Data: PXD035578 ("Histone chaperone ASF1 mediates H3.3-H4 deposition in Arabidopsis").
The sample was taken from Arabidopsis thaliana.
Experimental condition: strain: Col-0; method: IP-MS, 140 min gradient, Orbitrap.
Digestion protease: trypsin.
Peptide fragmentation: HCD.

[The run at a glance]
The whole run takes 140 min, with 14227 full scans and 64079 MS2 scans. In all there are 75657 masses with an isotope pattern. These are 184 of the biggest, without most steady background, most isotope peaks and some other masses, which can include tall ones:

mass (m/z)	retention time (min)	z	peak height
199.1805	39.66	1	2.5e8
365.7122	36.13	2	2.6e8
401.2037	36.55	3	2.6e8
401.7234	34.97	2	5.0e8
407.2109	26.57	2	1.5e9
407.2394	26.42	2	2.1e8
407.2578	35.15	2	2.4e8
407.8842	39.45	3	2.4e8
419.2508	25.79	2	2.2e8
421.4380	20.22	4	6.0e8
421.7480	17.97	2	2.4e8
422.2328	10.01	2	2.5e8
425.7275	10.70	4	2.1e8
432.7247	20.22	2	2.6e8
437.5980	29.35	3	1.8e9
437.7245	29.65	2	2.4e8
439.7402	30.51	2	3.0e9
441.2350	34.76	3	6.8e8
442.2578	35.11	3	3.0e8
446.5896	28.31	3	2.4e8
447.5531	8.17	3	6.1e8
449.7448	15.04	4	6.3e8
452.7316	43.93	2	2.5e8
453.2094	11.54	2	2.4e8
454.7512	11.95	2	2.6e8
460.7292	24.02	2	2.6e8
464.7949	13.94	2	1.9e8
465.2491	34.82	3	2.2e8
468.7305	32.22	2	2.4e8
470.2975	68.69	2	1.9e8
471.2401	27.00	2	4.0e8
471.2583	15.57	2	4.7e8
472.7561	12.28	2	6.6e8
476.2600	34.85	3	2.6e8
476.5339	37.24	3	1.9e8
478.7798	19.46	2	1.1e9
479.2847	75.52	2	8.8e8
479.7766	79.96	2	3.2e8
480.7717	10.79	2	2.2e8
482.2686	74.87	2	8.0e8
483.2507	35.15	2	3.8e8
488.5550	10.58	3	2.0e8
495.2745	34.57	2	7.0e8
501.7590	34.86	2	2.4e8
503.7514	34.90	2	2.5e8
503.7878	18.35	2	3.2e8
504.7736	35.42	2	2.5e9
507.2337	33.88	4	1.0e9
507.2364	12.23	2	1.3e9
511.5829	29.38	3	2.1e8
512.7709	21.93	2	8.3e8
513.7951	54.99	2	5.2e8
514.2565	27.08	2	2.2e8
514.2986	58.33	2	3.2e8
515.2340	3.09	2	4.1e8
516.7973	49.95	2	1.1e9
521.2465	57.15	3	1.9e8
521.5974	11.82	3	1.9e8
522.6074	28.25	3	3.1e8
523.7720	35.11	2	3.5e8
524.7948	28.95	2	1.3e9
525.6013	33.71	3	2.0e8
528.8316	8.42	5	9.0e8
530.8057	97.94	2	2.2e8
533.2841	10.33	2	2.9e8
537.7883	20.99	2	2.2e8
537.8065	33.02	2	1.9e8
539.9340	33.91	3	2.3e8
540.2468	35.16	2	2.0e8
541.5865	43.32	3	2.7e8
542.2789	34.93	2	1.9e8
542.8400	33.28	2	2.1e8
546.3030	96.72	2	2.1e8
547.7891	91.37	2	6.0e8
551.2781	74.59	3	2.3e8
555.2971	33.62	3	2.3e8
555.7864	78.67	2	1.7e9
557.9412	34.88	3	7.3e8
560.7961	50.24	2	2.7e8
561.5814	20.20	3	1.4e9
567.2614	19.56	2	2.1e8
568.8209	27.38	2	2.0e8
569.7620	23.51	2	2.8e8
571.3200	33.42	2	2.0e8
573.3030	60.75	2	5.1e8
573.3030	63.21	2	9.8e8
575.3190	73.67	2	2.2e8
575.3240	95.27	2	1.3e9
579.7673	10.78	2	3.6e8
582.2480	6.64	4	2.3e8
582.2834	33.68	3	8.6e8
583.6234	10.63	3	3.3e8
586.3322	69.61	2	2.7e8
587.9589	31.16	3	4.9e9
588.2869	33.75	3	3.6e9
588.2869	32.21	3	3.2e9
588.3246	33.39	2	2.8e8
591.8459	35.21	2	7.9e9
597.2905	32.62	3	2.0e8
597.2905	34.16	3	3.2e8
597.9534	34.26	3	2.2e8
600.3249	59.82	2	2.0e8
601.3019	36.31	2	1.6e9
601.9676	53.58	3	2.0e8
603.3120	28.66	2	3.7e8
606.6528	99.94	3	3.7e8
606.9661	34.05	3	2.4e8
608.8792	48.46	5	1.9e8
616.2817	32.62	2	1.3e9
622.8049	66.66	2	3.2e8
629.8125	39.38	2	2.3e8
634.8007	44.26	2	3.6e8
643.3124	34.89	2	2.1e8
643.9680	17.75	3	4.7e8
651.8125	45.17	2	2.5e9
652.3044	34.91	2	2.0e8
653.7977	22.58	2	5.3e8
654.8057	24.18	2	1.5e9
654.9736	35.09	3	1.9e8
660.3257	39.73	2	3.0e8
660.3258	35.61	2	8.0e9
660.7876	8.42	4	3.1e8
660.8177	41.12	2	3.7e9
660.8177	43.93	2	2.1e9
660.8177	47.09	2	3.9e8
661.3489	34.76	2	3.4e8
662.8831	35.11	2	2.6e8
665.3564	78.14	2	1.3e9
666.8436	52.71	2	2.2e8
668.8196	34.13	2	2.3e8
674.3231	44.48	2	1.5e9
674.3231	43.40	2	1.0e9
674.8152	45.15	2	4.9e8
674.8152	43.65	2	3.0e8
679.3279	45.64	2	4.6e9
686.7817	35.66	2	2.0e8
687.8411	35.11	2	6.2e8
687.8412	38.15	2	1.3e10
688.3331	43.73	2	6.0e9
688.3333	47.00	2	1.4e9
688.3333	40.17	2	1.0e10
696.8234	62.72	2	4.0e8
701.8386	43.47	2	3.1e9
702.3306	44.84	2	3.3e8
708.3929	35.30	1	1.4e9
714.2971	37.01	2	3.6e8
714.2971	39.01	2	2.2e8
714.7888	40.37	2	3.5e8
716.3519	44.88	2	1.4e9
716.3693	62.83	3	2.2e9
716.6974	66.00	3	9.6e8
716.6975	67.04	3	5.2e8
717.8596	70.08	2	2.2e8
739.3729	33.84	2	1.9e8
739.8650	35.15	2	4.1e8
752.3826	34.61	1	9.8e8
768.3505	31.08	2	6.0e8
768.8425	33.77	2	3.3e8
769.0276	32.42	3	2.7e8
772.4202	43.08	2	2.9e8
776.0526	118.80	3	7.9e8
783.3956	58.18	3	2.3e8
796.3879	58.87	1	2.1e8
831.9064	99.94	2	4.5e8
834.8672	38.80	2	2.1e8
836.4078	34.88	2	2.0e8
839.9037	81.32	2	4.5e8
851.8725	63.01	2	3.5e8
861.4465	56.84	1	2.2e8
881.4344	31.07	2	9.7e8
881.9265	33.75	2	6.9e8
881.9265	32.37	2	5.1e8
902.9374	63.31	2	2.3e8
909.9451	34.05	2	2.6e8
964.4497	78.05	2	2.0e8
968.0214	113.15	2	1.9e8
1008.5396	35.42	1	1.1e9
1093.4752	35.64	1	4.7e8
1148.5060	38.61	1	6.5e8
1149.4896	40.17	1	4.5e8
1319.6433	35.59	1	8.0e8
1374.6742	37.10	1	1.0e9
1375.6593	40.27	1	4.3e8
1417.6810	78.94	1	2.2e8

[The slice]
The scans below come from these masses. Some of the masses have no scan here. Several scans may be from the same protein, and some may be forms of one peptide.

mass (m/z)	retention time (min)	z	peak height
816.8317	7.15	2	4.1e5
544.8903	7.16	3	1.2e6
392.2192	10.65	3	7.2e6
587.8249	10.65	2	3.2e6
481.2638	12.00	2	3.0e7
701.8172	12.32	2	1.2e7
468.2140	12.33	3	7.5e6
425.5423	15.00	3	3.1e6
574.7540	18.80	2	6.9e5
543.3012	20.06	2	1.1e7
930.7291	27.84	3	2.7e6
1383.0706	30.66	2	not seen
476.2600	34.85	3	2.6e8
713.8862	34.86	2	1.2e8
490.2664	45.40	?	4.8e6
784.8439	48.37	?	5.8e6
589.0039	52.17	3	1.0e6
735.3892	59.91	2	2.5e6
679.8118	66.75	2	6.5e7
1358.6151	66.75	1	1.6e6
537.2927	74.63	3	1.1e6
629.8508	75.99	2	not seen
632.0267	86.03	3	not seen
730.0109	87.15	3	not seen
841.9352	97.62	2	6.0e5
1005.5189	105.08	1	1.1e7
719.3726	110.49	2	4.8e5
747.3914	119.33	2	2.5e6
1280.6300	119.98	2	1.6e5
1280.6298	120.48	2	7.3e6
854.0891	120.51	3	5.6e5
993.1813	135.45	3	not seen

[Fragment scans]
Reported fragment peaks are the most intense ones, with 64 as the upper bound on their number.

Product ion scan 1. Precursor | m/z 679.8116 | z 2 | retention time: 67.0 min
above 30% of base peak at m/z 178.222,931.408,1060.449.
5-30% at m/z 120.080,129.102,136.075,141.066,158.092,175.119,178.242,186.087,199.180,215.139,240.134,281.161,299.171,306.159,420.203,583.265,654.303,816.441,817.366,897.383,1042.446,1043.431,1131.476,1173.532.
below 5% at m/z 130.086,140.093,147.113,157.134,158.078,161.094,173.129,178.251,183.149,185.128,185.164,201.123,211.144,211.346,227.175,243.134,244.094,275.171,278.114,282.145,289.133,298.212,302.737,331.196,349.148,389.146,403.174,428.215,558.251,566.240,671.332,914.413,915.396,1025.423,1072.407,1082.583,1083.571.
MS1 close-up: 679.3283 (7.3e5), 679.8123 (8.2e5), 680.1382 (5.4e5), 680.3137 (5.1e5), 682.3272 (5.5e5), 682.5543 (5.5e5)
Suggested sequence: NALENYAYNMR
ID confidence: 0.99
From: Heat shock 70 kDa protein 1 (HSP70-1, P22953) (or a close relative)
Ion assignments: {"y1 +R": 175.119, "y2 +M": 306.159, "y3 +N": 420.203, "y4 +Y": 583.265, "y5 +A": 654.303, "y6 +Y": 817.366, "y7 +N": 931.408, "y8 +E": 1060.449, "y9 +L": 1173.532, "b2 +NA": 186.087, "b3 +L": 299.171, "b4 +E": 428.215, "y2-NH3": 289.133, "y3-NH3": 403.174, "y4-NH3": 566.240, "y8-H2O": 1042.446, "y8-NH3": 1043.431, "b3-H2O": 281.161, "b3-NH3": 282.145, "a2": 158.092, "internal AL-CO": 157.134, "internal AL": 185.128, "internal LE-CO": 215.139, "internal LE": 243.134, "internal EN": 244.094, "internal NY": 278.114, "internal NYA": 349.148, "immonium Y": 136.075}

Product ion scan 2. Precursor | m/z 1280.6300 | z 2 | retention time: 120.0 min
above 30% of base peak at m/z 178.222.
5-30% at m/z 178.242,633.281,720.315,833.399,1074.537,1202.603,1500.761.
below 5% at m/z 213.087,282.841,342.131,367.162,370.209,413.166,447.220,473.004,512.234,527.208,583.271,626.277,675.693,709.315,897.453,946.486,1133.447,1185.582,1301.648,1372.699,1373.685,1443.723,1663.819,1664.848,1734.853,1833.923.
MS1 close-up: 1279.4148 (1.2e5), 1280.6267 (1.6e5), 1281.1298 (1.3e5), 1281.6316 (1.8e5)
Suggested sequence: SINPDEAVAYGAAVQGAILSGEGNEK
ID confidence: 0.99
From: Heat shock 70 kDa protein 1 (HSP70-1, P22953)
Ion assignments: {"y4": 447.220, "y6 +GE": 633.281, "y7 +S": 720.315, "y8 +L": 833.399, "y9 +I": 946.486, "y11 +GA": 1074.537, "y12 +Q": 1202.603, "y13 +V": 1301.648, "y14 +A": 1372.699, "y15 +A": 1443.723, "y16 +G": 1500.761, "y17 +Y": 1663.819, "y18 +A": 1734.853, "y19 +V": 1833.923, "y12-NH3": 1185.582, "b7-H2O": 709.315, "internal AAVQ": 370.209, "internal PDEA": 413.166, "internal PDEAV": 512.234, "internal PDEAVA": 583.271}

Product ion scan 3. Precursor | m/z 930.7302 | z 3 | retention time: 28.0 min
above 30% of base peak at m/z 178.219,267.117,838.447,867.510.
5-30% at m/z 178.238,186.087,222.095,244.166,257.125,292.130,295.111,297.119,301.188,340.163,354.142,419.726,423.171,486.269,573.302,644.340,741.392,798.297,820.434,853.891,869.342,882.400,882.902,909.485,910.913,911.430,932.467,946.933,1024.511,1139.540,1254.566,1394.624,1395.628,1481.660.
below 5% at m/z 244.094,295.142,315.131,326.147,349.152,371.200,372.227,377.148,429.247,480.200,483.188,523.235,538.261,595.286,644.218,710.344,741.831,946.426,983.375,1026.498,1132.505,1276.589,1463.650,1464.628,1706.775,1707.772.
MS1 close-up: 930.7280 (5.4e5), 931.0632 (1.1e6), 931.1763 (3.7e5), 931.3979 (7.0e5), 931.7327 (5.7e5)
Suggested sequence: MYQGAGGEAGGPGASGM[Carbamidomethyl]DDDAPPASGGAGPK
ID confidence: 0.50
Not ruled out: MYQGAGGE[Carbamidomethyl]AGGPGASGMDDDAPPASGGAGPK [0.15]
Too few site-determining ions to place the modification firmly.
From: Heat shock 70 kDa protein 1 (HSP70-1, P22953), if the peptide is right
Ion assignments for the first candidate: {"y2 +PK": 244.166, "y3 +G": 301.188, "y4 +A": 372.227, "y5 +G": 429.247, "y6 +G": 486.269, "y7 +S": 573.302, "y8 +A": 644.340, "y9 +P": 741.392, "y9++": 371.200, "y10 +P": 838.447, "y10++": 419.726, "y11 +A": 909.485, "y12 +D": 1024.511, "y13 +D": 1139.540, "y14 +D": 1254.566, "b2 +MY": 295.111, "b3 +Q": 423.171, "y10-H2O": 820.434, "a2": 267.117, "internal QG": 186.087, "internal GGE": 244.094, "internal QGA": 257.125, "internal YQ": 292.130, "internal AGGE": 315.131, "internal YQG": 349.152}

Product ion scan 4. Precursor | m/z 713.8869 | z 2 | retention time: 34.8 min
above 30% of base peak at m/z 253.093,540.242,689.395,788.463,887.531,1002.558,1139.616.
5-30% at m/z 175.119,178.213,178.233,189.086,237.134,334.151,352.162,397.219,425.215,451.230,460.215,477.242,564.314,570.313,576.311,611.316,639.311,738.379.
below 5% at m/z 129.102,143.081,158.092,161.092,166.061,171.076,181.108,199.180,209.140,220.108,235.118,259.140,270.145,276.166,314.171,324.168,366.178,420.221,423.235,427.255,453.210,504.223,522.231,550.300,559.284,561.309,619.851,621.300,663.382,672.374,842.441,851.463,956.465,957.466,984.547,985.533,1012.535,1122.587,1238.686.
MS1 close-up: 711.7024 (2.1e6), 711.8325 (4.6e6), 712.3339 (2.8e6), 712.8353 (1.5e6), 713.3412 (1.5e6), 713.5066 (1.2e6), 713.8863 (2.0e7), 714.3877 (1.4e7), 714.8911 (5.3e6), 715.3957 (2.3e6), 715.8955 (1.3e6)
Suggested sequence: STVHDVVLVGGSTR
ID confidence: 0.99
From: Heat shock 70 kDa protein 1 (HSP70-1, P22953)
Ion assignments: {"y1 +R": 175.119, "y2 +T": 276.166, "y4 +GS": 420.221, "y5 +G": 477.242, "y6 +V": 576.311, "y7 +L": 689.395, "y8 +V": 788.463, "y9 +V": 887.531, "y10 +D": 1002.558, "y11 +H": 1139.616, "y11++": 570.313, "y12 +V": 1238.686, "y12++": 619.851, "b2 +ST": 189.086, "b4 +VH": 425.215, "b5 +D": 540.242, "b6 +V": 639.311, "b7 +V": 738.379, "b8 +L": 851.463, "y1-NH3": 158.092, "y2-NH3": 259.140, "y5-NH3": 460.215, "y6-NH3": 559.284, "y7-NH3": 672.374, "y10-H2O": 984.547, "y10-NH3": 985.533, "y11-NH3": 1122.587, "y11-H2O++": 561.309, "b2-H2O": 171.076, "b3-H2O": 270.145, "b5-H2O": 522.231, "b6-H2O": 621.300, "a2": 161.092, "a4": 397.219, "a6": 611.316, "internal VH-CO": 209.140, "internal VH": 237.134, "internal HD": 253.093, "internal DVV": 314.171, "internal VHD": 352.162, "internal DVVL": 427.255, "internal VHDV": 451.230, "internal TVHD": 453.210}

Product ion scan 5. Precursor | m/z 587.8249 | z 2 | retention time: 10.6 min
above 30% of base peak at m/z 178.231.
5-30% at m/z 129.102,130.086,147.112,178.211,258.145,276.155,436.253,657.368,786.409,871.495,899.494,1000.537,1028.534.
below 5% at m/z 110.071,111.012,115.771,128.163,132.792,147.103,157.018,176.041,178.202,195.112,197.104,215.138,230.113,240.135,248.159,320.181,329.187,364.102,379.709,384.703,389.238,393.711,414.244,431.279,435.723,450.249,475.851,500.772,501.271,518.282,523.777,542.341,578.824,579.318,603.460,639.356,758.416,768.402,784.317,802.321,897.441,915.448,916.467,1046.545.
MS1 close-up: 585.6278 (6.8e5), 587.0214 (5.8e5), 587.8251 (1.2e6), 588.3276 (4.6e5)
Suggested sequence: GRLSKDEIEK
ID confidence: 0.95
From: Heat shock 70 kDa protein 1 (HSP70-1, P22953) (or a close relative)
Ion assignments: {"y1 +K": 147.112, "y2 +E": 276.155, "y3 +I": 389.238, "y4 +E": 518.282, "b4": 414.244, "b5 +K": 542.341, "b6 +D": 657.368, "b6++": 329.187, "b7 +E": 786.409, "b7++": 393.711, "b8 +I": 899.494, "b8++": 450.249, "b9 +E": 1028.534, "y1-H2O": 129.102, "y1-NH3": 130.086, "y2-H2O": 258.145, "b2-NH3": 197.104, "b6-H2O": 639.356, "b6-H2O++": 320.181, "b7-H2O": 768.402, "b7-H2O++": 384.703, "a7": 758.416, "a8": 871.495, "a9": 1000.537, "precursor-H2O++": 578.824}

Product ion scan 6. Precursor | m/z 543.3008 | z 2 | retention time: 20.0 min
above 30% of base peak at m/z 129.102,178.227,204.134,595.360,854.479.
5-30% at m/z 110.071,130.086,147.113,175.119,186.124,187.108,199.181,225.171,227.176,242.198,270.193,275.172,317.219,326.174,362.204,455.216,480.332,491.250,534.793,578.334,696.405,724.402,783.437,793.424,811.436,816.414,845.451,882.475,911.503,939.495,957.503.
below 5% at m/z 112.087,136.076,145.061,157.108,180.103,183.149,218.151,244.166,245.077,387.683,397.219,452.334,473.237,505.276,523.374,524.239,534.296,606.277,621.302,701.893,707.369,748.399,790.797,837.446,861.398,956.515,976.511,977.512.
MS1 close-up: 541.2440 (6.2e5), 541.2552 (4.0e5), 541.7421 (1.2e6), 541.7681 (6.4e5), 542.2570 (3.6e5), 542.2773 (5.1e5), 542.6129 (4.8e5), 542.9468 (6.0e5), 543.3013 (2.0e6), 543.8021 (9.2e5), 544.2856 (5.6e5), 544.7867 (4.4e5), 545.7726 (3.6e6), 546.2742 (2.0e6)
Suggested sequence: RIPLDESAGK
ID confidence: 0.99
From: Protein CLMP1 (CLMP1, O48802)
Ion assignments: {"y1 +K": 147.113, "y2 +G": 204.134, "y3 +A": 275.172, "y4 +S": 362.204, "y5 +E": 491.250, "y6 +D": 606.277, "y8 +PL": 816.414, "b2 +RI": 270.193, "b4 +PL": 480.332, "b5 +D": 595.360, "b6 +E": 724.402, "b7 +S": 811.436, "b8 +A": 882.475, "b9 +G": 939.495, "y1-H2O": 129.102, "y1-NH3": 130.086, "y2-H2O": 186.124, "y2-NH3": 187.108, "y5-H2O": 473.237, "b5-NH3": 578.334, "b7-H2O": 793.424, "b7-H2O++": 397.219, "a2": 242.198, "a4": 452.334, "a6": 696.405, "a7": 783.437, "a8": 854.479, "a9": 911.503, "precursor-H2O++": 534.296, "precursor-NH3++": 534.793, "internal DE": 245.077, "internal PLD": 326.174, "internal PLDE": 455.216, "immonium R-NH3": 112.087}

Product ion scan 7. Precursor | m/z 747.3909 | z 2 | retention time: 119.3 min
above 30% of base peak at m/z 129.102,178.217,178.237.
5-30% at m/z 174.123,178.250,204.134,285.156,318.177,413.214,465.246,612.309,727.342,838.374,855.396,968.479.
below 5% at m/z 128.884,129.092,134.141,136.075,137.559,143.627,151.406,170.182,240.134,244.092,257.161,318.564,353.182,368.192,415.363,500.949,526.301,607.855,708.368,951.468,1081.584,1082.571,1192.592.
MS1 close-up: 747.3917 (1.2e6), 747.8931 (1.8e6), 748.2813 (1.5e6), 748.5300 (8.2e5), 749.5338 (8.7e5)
Suggested sequence: [Carbamidomethyl]-VQQLLQDFFNGK
ID confidence: 0.75
From: Heat shock 70 kDa protein 1 (HSP70-1, P22953) (or a close relative), if the peptide is right
Ion assignments: {"y2 +GK": 204.134, "y3 +N": 318.177, "y4 +F": 465.246, "y5 +F": 612.309, "y6 +D": 727.342, "y7 +Q": 855.396, "y8 +L": 968.479, "y9 +L": 1081.584, "b2 +[Carbamidomethyl]-VQ": 285.156, "b3 +Q": 413.214, "b4 +L": 526.301, "y7-NH3": 838.374, "y8-NH3": 951.468, "y10-NH3": 1192.592, "a1": 129.102, "a2": 257.161}

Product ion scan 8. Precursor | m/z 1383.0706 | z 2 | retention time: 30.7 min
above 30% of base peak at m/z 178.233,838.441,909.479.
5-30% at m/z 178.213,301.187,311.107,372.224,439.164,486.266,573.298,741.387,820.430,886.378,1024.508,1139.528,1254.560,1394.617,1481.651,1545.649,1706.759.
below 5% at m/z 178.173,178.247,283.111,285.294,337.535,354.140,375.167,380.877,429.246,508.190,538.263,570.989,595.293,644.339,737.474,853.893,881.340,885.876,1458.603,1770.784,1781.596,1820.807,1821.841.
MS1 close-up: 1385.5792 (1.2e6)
Suggested sequence: M[Oxidation]YQGAGGEAGGPGASGM[Oxidation]DDDAPPASGGAGPK
ID confidence: 0.99
From: Heat shock 70 kDa protein 1 (HSP70-1, P22953)
Ion assignments: {"y3 +GPK": 301.187, "y4 +A": 372.224, "y5 +G": 429.246, "y6 +G": 486.266, "y7 +S": 573.298, "y8 +A": 644.339, "y9 +P": 741.387, "y10 +P": 838.441, "y11 +A": 909.479, "y12 +D": 1024.508, "y13 +D": 1139.528, "y14 +D": 1254.560, "y16 +GM[Oxidation]": 1458.603, "y17 +S": 1545.649, "y20++ +PGA": 885.876, "b2 +M[Oxidation]Y": 311.107, "b3 +Q": 439.164, "b9": 881.340, "y10-H2O": 820.430, "y16-CH4SO": 1394.617, "y17-CH4SO": 1481.651, "y20-CH4SO": 1706.759, "y22-CH4SO": 1820.807, "b3-CH4SO": 375.167, "a2": 283.111, "y20++ 13C": 886.378}

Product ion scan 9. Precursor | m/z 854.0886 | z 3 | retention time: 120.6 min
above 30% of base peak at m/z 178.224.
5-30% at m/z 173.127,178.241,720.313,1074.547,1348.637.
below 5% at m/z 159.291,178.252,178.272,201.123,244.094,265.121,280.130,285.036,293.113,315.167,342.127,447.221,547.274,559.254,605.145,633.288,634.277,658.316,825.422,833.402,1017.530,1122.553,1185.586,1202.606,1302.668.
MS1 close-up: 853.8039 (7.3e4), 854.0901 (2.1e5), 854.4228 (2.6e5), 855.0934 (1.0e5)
Same neutral mass as scan 2, in a different charge state. Shared peaks include that scan's y4, y6, y7, y8, y11 and y12.
Suggested sequence: SINPDEAVAYGAAVQGAILSGEGNEK
ID confidence: 0.90
From: Heat shock 70 kDa protein 1 (HSP70-1, P22953)
Ion assignments: {"y4": 447.221, "y6 +GE": 633.288, "y7 +S": 720.313, "y8 +L": 833.402, "y10 +AI": 1017.530, "y11 +G": 1074.547, "y12 +Q": 1202.606, "b2 +SI": 201.123, "b3 +N": 315.167, "y12-NH3": 1185.586, "a2": 173.127, "internal GEG": 244.094}

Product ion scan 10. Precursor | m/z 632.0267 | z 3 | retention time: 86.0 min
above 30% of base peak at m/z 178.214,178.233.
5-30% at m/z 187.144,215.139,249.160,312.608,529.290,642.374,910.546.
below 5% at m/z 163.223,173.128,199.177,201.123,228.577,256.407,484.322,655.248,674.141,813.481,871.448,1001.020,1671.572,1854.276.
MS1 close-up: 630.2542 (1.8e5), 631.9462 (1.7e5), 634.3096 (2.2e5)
Suggested sequence: SLKPTATGDIPSLEPVLR
ID confidence: 0.90
From: Heparanase-like protein 1 (At5g07830, Q9FF10)
Ion assignments: {"y4": 484.322, "y7 +SLE": 813.481, "b2 +SL": 201.123, "b9": 871.448, "a2": 173.128}

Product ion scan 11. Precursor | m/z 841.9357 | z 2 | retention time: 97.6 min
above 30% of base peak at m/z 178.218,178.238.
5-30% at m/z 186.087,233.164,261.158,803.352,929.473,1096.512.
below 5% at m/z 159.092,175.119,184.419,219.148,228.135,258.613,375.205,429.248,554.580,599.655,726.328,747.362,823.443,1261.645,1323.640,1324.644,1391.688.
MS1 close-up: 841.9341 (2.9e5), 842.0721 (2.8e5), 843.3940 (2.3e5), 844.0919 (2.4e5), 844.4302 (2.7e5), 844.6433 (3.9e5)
Suggested sequence: IFVGGLPSSVTESDFK
ID confidence: 0.85
From: RRM domain-containing protein (C24_LOCUS11950, A0A5S9XA36)
Ion assignments: {"y6": 726.328, "y10": 1096.512, "y13 +GGL": 1323.640, "b2 +IF": 261.158, "a2": 233.164, "y13 13C": 1324.644}

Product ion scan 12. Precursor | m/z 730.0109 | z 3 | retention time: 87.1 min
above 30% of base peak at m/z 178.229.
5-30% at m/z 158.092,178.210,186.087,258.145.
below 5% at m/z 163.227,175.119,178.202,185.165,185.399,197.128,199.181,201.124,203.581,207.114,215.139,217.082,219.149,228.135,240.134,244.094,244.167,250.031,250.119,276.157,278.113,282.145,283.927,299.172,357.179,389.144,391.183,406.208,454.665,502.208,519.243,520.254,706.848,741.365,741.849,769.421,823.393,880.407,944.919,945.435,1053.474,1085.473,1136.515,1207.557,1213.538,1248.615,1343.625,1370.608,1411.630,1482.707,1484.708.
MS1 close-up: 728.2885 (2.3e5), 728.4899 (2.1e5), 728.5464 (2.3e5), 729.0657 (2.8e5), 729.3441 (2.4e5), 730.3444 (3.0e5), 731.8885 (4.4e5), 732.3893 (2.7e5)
Suggested sequence: NALENYAYNMRNTIQDEK isolated at M+1
ID confidence: 0.99
From: Heat shock 70 kDa protein 1 (HSP70-1, P22953)
Ion assignments: {"y2 +EK": 276.157, "y3 +D": 391.183, "y4 +Q": 519.243, "y10": 1248.615, "y12 +AY": 1482.707, "y12++": 741.849, "y13++ +Y": 823.393, "y14++ +N": 880.407, "y15++ +E": 944.919, "b2 +NA": 186.087, "b3 +L": 299.172, "b9": 1053.474, "y2-H2O": 258.145, "y4-NH3": 502.208, "b3-NH3": 282.145, "a2": 158.092, "internal LEN": 357.179}

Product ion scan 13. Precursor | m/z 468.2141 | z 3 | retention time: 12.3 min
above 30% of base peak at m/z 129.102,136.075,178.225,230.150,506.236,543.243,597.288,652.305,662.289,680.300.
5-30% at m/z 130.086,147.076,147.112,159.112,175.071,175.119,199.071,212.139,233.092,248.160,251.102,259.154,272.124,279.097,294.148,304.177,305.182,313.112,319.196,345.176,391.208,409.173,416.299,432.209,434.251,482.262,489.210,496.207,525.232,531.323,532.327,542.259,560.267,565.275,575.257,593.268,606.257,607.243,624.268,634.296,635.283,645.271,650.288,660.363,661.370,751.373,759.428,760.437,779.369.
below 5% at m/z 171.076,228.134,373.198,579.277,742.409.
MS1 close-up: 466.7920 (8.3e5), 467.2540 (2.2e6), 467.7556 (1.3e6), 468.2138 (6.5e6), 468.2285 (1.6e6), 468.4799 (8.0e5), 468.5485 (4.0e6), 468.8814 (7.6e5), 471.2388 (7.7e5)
Suggested sequence: RFSDSSVQSDM[Oxidation]K
ID confidence: 0.99
From: Heat shock 70 kDa protein 1 (HSP70-1, P22953)
Ion assignments: {"y1 +K": 147.112, "y2 +M[Oxidation]": 294.148, "y3 +D": 409.173, "y4 +S": 496.207, "y5 +Q": 624.268, "b2 +RF": 304.177, "b3 +S": 391.208, "b4 +D": 506.236, "b5 +S": 593.268, "b6 +S": 680.300, "b7 +V": 779.369, "y1-H2O": 129.102, "y1-NH3": 130.086, "y2-CH4SO": 230.150, "y3-CH4SO": 345.176, "y4-CH4SO": 432.209, "y5-CH4SO": 560.267, "y5-H2O": 606.257, "y5-NH3": 607.243, "b3-H2O": 373.198, "b4-NH3": 489.210, "b5-H2O": 575.257, "b6-H2O": 662.289, "a5": 565.275, "a6": 652.305, "a7": 751.373}

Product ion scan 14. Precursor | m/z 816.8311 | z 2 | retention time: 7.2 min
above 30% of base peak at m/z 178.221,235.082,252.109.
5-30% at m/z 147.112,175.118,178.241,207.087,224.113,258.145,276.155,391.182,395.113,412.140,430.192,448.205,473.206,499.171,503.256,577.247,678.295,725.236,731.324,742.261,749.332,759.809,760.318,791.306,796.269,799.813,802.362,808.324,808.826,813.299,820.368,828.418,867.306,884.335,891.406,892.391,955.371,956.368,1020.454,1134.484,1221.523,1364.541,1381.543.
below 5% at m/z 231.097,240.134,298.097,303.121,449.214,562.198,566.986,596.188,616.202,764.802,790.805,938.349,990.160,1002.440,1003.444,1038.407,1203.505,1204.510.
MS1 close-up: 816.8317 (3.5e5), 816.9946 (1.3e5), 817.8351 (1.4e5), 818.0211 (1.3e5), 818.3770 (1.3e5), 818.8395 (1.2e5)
Suggested sequence: NHC[Carbamidomethyl]SNEAAATEGDEK
ID confidence: 0.99
From: Protein CLMP1 (CLMP1, O48802)
Ion assignments: {"y1 +K": 147.112, "y2 +E": 276.155, "y3 +D": 391.182, "y4 +G": 448.205, "y5 +E": 577.247, "y6 +T": 678.295, "y7 +A": 749.332, "y8 +A": 820.368, "y9 +A": 891.406, "y10 +E": 1020.454, "y11 +N": 1134.484, "y12 +S": 1221.523, "y13 +C[Carbamidomethyl]": 1381.543, "y14++ +H": 759.809, "b2 +NH": 252.109, "b3 +C[Carbamidomethyl]": 412.140, "b4 +S": 499.171, "b6 +NE": 742.261, "b7 +A": 813.299, "b8 +A": 884.335, "b9 +A": 955.371, "y2-H2O": 258.145, "y4-H2O": 430.192, "y7-H2O": 731.324, "y8-H2O": 802.362, "y10-H2O": 1002.440, "y12-H2O": 1203.505, "b2-NH3": 235.082, "b3-NH3": 395.113, "b5-NH3": 596.188, "b6-NH3": 725.236, "b7-NH3": 796.269, "b8-NH3": 867.306, "b9-NH3": 938.349, "b10-H2O": 1038.407, "a2": 224.113, "precursor-NH3++": 808.324, "internal TE": 231.097, "internal HC[Carbamidomethyl]": 298.097, "y14++ 13C": 760.318, "precursor-NH3++ 13C": 808.826, "b9 13C": 956.368, "y10-H2O 13C": 1003.444, "y12-H2O 13C": 1204.510}

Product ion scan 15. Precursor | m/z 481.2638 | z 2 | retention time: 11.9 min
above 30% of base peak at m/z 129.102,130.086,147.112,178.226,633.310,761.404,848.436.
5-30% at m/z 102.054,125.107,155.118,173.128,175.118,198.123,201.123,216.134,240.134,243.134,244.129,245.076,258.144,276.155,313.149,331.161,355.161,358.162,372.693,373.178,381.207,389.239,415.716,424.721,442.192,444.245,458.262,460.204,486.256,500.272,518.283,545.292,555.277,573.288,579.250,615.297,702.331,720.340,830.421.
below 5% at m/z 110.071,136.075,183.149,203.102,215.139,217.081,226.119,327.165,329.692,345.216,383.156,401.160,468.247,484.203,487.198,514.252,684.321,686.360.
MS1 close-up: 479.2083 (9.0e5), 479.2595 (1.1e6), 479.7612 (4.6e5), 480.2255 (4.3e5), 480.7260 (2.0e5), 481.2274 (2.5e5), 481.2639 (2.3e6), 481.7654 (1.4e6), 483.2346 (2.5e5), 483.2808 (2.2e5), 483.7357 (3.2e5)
Against scan 5, the neutral mass is about 213.12 Da lighter. Shared peaks include scan 5's y1, y2, y3 and y4. Moved by the same mass: scan 5's b4 to 201.123 (b2 here), b6 to 444.245 (b4 here), b7 to 573.288 (b5 here).
Suggested sequence: LSKDEIEK
ID confidence: 0.95
From: Heat shock 70 kDa protein 1 (HSP70-1, P22953) (or a close relative)
Ion assignments: {"y1 +K": 147.112, "y2 +E": 276.155, "y3 +I": 389.239, "y4 +E": 518.283, "y5 +D": 633.310, "y6 +K": 761.404, "y6++": 381.207, "y7 +S": 848.436, "y7++": 424.721, "b2 +LS": 201.123, "b4 +KD": 444.245, "b5 +E": 573.288, "y1-H2O": 129.102, "y1-NH3": 130.086, "y2-H2O": 258.144, "y4-H2O": 500.272, "y5-H2O": 615.297, "y6-NH3++": 372.693, "y7-H2O": 830.421, "y7-H2O++": 415.716, "b5-H2O": 555.277, "a2": 173.128, "a5": 545.292, "internal SK-H2O": 198.123, "internal EI-CO": 215.139, "internal SK": 216.134, "internal DE-CO": 217.081, "internal EI": 243.134, "internal KD": 244.129, "internal DE": 245.076, "internal SKD-H2O": 313.149, "internal SKD": 331.161, "internal DEI": 358.162, "internal SKDE": 460.204, "internal KDEI": 486.256, "immonium E": 102.054}

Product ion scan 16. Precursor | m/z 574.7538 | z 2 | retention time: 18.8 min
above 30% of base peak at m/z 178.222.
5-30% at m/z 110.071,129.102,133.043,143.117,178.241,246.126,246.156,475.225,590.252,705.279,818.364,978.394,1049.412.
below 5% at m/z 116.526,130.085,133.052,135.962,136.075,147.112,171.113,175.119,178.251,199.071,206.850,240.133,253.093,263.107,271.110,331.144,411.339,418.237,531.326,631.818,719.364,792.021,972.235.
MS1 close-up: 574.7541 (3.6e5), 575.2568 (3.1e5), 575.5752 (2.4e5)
Suggested sequence: VAC[Carbamidomethyl]LDDNDAR
ID confidence: 0.99
From: UDP-sugar pyrophosphorylase (USP, Q9C5I1)
Ion assignments: {"y1 +R": 175.119, "y2 +A": 246.156, "y4 +ND": 475.225, "y5 +D": 590.252, "y6 +D": 705.279, "y7 +L": 818.364, "y8 +C[Carbamidomethyl]": 978.394, "b2 +VA": 171.113, "b3 +C[Carbamidomethyl]": 331.144, "a2": 143.117, "immonium C(cam)": 133.043}

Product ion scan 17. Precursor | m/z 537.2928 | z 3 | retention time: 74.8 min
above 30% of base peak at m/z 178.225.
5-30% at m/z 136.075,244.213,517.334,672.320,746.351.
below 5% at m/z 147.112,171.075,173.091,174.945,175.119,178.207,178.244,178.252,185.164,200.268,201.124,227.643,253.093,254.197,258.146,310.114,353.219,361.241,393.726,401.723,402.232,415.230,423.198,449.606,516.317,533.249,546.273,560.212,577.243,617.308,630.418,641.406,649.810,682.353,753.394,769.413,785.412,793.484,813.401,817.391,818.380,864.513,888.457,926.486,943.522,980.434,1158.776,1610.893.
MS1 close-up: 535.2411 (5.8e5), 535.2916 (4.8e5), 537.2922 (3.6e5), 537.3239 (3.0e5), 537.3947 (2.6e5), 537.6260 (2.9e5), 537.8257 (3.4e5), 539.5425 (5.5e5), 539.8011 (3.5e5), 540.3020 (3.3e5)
Suggested sequence: M[Oxidation]REIAEAYLGVTIK
ID confidence: 0.99
From: Heat shock 70 kDa protein 1 (HSP70-1, P22953)
Ion assignments: {"y1 +K": 147.112, "y3 +TI": 361.241, "y5 +GV": 517.334, "y6 +L": 630.418, "y7 +Y": 793.484, "y8 +A": 864.513, "b4": 546.273, "b5 +A": 617.308, "b6 +E": 746.351, "b7 +A": 817.391, "b8 +Y": 980.434, "b6-CH4SO": 682.353, "b7-CH4SO": 753.394, "immonium Y": 136.075}

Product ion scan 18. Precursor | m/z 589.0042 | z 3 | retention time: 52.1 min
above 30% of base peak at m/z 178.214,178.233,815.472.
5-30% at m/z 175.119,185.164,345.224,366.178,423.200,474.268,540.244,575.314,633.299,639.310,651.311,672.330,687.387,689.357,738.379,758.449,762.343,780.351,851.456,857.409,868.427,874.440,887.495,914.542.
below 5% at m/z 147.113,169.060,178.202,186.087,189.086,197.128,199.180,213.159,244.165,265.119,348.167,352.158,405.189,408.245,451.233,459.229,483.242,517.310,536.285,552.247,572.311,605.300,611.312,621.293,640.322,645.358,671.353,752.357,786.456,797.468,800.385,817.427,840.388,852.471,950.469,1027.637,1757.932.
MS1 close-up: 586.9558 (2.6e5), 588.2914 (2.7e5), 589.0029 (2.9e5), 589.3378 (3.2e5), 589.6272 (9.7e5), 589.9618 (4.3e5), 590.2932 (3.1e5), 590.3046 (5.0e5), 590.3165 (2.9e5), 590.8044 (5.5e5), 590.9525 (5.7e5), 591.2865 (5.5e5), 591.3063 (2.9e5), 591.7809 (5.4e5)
Compared with scan 4, this peptide measures about 338.23 Da heavier. Shared peaks include that scan's b2, b5, b6, b7 and b8. Moved by the same mass: scan 4's y4 to 758.449 (y7 here), y5 to 815.472 (y8 here), y6 to 914.542 (y9 here), y7 to 1027.637 (y10 here).
Suggested sequence: STVHDVVLVGGSTRIPK
ID confidence: 0.99
From: Heat shock 70 kDa protein 1 (HSP70-1, P22953)
Ion assignments: {"y1 +K": 147.113, "y2 +P": 244.165, "y7": 758.449, "y8 +G": 815.472, "y8++": 408.245, "y9 +V": 914.542, "y10 +L": 1027.637, "b2 +ST": 189.086, "b5 +VHD": 540.244, "b6 +V": 639.310, "b7 +V": 738.379, "b8 +L": 851.456, "y8-H2O": 797.468, "b6-H2O": 621.293, "a6": 611.312, "internal VHDV": 451.233}

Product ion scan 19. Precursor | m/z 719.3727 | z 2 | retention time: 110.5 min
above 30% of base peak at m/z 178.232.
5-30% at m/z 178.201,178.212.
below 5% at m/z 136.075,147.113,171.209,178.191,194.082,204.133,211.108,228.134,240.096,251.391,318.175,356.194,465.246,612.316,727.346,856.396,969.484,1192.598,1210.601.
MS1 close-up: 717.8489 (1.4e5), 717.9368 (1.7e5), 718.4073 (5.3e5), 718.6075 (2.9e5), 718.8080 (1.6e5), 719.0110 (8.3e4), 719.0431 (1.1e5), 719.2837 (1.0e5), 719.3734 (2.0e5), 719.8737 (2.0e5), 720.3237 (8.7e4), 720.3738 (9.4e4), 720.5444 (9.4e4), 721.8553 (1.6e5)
Suggested sequence: VQQLLQ[Deamidated]DFFNGK
ID confidence: 0.90
From: Heat shock 70 kDa protein 1 (HSP70-1, P22953) (or a close relative)
Ion assignments: {"y1 +K": 147.113, "y2 +G": 204.133, "y3 +N": 318.175, "y4 +F": 465.246, "y5 +F": 612.316, "y6 +D": 727.346, "y7 +Q[Deamidated]": 856.396, "y8 +L": 969.484, "y10 +QL": 1210.601, "b2 +VQ": 228.134, "b3 +Q": 356.194, "y10-H2O": 1192.598, "b2-NH3": 211.108}

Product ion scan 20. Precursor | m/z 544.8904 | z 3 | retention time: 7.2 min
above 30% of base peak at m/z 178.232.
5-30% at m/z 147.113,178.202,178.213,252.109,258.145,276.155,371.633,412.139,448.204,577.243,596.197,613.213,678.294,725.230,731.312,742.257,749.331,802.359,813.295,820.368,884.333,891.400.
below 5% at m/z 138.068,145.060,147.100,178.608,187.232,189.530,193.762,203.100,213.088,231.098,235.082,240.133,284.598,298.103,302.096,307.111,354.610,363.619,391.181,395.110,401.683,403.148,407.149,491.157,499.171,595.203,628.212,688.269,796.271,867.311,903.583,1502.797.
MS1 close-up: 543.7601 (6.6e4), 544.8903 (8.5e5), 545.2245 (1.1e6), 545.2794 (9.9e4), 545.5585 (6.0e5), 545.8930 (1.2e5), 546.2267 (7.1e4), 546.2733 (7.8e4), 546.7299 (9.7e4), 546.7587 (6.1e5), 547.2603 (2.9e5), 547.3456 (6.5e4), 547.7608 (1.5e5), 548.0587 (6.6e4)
Same neutral mass as scan 14, in a different charge state and at about the same time. Shared peaks include scan 14's y2, y3, y4, y5, y6, y7, y8 and y9.
Suggested sequence: NHC[Carbamidomethyl]SNEAAATEGDEK
ID confidence: 0.99
From: Protein CLMP1 (CLMP1, O48802)
Ion assignments: {"y1 +K": 147.113, "y2 +E": 276.155, "y3 +D": 391.181, "y4 +G": 448.204, "y5 +E": 577.243, "y6 +T": 678.294, "y7 +A": 749.331, "y8 +A": 820.368, "y9 +A": 891.400, "b2 +NH": 252.109, "b3 +C[Carbamidomethyl]": 412.139, "b4 +S": 499.171, "b5 +N": 613.213, "b5++": 307.111, "b6 +E": 742.257, "b6++": 371.633, "b7 +A": 813.295, "b7++": 407.149, "b8 +A": 884.333, "y2-H2O": 258.145, "y7-H2O": 731.312, "y8-H2O": 802.359, "y8-H2O++": 401.683, "b2-NH3": 235.082, "b3-NH3": 395.110, "b5-H2O": 595.203, "b5-H2O++": 298.103, "b6-NH3": 725.230, "b7-NH3": 796.271, "b8-NH3": 867.311, "internal TE-H2O": 213.088, "internal TE": 231.098, "internal EGD": 302.096, "internal TEGD": 403.148, "internal C[Carbamidomethyl]SNE": 491.157}

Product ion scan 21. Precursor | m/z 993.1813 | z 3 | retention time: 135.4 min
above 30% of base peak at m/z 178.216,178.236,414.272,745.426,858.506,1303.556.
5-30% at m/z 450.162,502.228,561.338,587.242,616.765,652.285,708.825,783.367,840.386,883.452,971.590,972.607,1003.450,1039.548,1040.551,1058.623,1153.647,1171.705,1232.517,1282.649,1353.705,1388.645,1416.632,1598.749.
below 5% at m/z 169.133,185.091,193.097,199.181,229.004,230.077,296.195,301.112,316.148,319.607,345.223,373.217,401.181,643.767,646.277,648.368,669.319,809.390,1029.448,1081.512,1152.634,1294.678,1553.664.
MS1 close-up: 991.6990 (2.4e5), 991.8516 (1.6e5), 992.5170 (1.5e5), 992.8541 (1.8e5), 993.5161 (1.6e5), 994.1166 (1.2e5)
Suggested sequence: no reliable match

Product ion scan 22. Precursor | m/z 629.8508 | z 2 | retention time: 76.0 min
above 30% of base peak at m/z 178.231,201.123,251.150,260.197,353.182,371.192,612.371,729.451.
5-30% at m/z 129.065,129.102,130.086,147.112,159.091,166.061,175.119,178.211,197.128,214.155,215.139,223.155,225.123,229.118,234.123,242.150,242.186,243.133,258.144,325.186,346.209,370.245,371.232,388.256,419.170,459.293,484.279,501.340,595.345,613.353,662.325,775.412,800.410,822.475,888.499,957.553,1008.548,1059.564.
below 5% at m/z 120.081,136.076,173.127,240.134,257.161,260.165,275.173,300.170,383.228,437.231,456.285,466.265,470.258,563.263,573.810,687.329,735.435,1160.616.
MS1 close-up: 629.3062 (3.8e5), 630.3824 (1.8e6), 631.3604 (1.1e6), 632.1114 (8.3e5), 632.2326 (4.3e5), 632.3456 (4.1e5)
Suggested sequence: LHWSYLLAQK
ID confidence: 0.99
From: Protein CLMP1 (CLMP1, O48802)
Ion assignments: {"y1 +K": 147.112, "y2 +Q": 275.173, "y3 +A": 346.209, "y4 +L": 459.293, "y6 +YL": 735.435, "y7 +S": 822.475, "y8 +W": 1008.548, "b2 +LH": 251.150, "b3 +W": 437.231, "b5 +SY": 687.329, "b6 +L": 800.410, "y1-H2O": 129.102, "y1-NH3": 130.086, "y2-H2O": 257.161, "y2-NH3": 258.144, "a2": 223.155, "immonium Y": 136.076, "immonium W": 159.091}

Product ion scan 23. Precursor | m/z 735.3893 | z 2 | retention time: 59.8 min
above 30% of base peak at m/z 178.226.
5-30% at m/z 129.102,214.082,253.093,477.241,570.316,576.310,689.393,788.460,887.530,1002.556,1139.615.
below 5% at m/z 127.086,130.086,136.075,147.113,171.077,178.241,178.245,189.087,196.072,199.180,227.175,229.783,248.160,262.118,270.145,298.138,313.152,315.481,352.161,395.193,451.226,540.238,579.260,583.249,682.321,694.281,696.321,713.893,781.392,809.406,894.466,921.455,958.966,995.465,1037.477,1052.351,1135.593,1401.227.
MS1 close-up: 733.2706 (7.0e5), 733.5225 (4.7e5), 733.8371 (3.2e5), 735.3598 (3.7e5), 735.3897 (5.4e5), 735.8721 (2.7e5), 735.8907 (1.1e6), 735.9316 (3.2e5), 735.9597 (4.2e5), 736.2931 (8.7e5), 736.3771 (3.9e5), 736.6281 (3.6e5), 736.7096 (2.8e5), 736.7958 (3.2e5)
Against scan 4, the neutral mass is about 43.00 Da heavier. Shared peaks include that scan's y5, y6, y7, y8, y9, y10, y11 and y11++. Moved by the same mass: scan 4's b5 to 583.249, b6 to 682.321, b8 to 894.466.
Suggested sequence: [Carbamyl]-STVHDVVLVGGSTR
ID confidence: 0.65
From: Heat shock 70 kDa protein 1 (HSP70-1, P22953), if the peptide is right
Ion assignments: {"y5": 477.241, "y6 +V": 576.310, "y7 +L": 689.393, "y8 +V": 788.460, "y9 +V": 887.530, "y10 +D": 1002.556, "y11 +H": 1139.615, "y11++": 570.316, "b5": 583.249, "b6 +V": 682.321, "b8 +VL": 894.466, "b2-H2O": 214.082, "b3-H2O": 313.152, "internal VHD": 352.161, "internal VHDV": 451.226}

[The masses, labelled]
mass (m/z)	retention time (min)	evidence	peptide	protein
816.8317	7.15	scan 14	NHC[Carbamidomethyl]SNEAAATEGDEK	CLMP1
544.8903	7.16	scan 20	NHC[Carbamidomethyl]SNEAAATEGDEK	CLMP1
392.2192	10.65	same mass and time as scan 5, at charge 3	GRLSKDEIEK	HSP70-1 (or a close relative)
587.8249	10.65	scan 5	GRLSKDEIEK	HSP70-1 (or a close relative)
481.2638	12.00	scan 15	LSKDEIEK	HSP70-1 (or a close relative)
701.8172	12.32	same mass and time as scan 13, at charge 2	RFSDSSVQSDM[Oxidation]K	HSP70-1
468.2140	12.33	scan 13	RFSDSSVQSDM[Oxidation]K	HSP70-1
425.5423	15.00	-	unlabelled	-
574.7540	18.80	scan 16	VAC[Carbamidomethyl]LDDNDAR	USP
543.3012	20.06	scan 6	RIPLDESAGK	CLMP1
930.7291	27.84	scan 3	MYQGAGGEAGGPGASGM[Carbamidomethyl]DDDAPPASGGAGPK (uncertain)	HSP70-1, if the peptide is right
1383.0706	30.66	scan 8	M[Oxidation]YQGAGGEAGGPGASGM[Oxidation]DDDAPPASGGAGPK	HSP70-1
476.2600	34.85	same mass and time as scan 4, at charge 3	STVHDVVLVGGSTR	HSP70-1
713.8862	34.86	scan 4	STVHDVVLVGGSTR	HSP70-1
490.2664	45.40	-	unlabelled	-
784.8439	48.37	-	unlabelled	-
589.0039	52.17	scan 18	STVHDVVLVGGSTRIPK	HSP70-1
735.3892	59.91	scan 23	[Carbamyl]-STVHDVVLVGGSTR (uncertain)	HSP70-1, if the peptide is right
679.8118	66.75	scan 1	NALENYAYNMR	HSP70-1 (or a close relative)
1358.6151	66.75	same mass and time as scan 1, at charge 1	NALENYAYNMR	HSP70-1 (or a close relative)
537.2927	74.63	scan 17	M[Oxidation]REIAEAYLGVTIK	HSP70-1
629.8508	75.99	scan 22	LHWSYLLAQK	CLMP1
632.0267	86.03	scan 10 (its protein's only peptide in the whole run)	SLKPTATGDIPSLEPVLR	At5g07830 (rests on one peptide)
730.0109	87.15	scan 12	NALENYAYNMRNTIQDEK isolated at M+1	HSP70-1
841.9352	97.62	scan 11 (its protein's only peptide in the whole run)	IFVGGLPSSVTESDFK	RRM domain-containing protein (A0A5S9XA36) (rests on one peptide)
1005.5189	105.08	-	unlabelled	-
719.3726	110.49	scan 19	VQQLLQ[Deamidated]DFFNGK	HSP70-1 (or a close relative)
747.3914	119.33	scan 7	[Carbamidomethyl]-VQQLLQDFFNGK (uncertain)	HSP70-1 (or a close relative), if the peptide is right
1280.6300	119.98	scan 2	SINPDEAVAYGAAVQGAILSGEGNEK	HSP70-1
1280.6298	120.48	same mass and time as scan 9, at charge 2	SINPDEAVAYGAAVQGAILSGEGNEK	HSP70-1
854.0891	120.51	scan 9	SINPDEAVAYGAAVQGAILSGEGNEK	HSP70-1
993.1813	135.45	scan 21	unlabelled	-

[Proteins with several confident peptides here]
- Scans 1, 2, 4, 5, 8, 9, 12, 13, 15, 17, 18 and 19: 11 peptides of Heat shock 70 kDa protein 1 (HSP70-1, P22953). These scans cover residues 80-91, 131-144, 335-363, 368-393, 514-523, 546-563 and 616-646 of its 651 residues. 4 of the peptides could also come from a close relative. Scans 3, 7 and 23 may belong here too.
- Scans 6, 14, 20 and 22: 3 peptides of Protein CLMP1 (CLMP1, O48802). These scans cover residues 526-535, 587-596 and 732-746 of its 751 residues.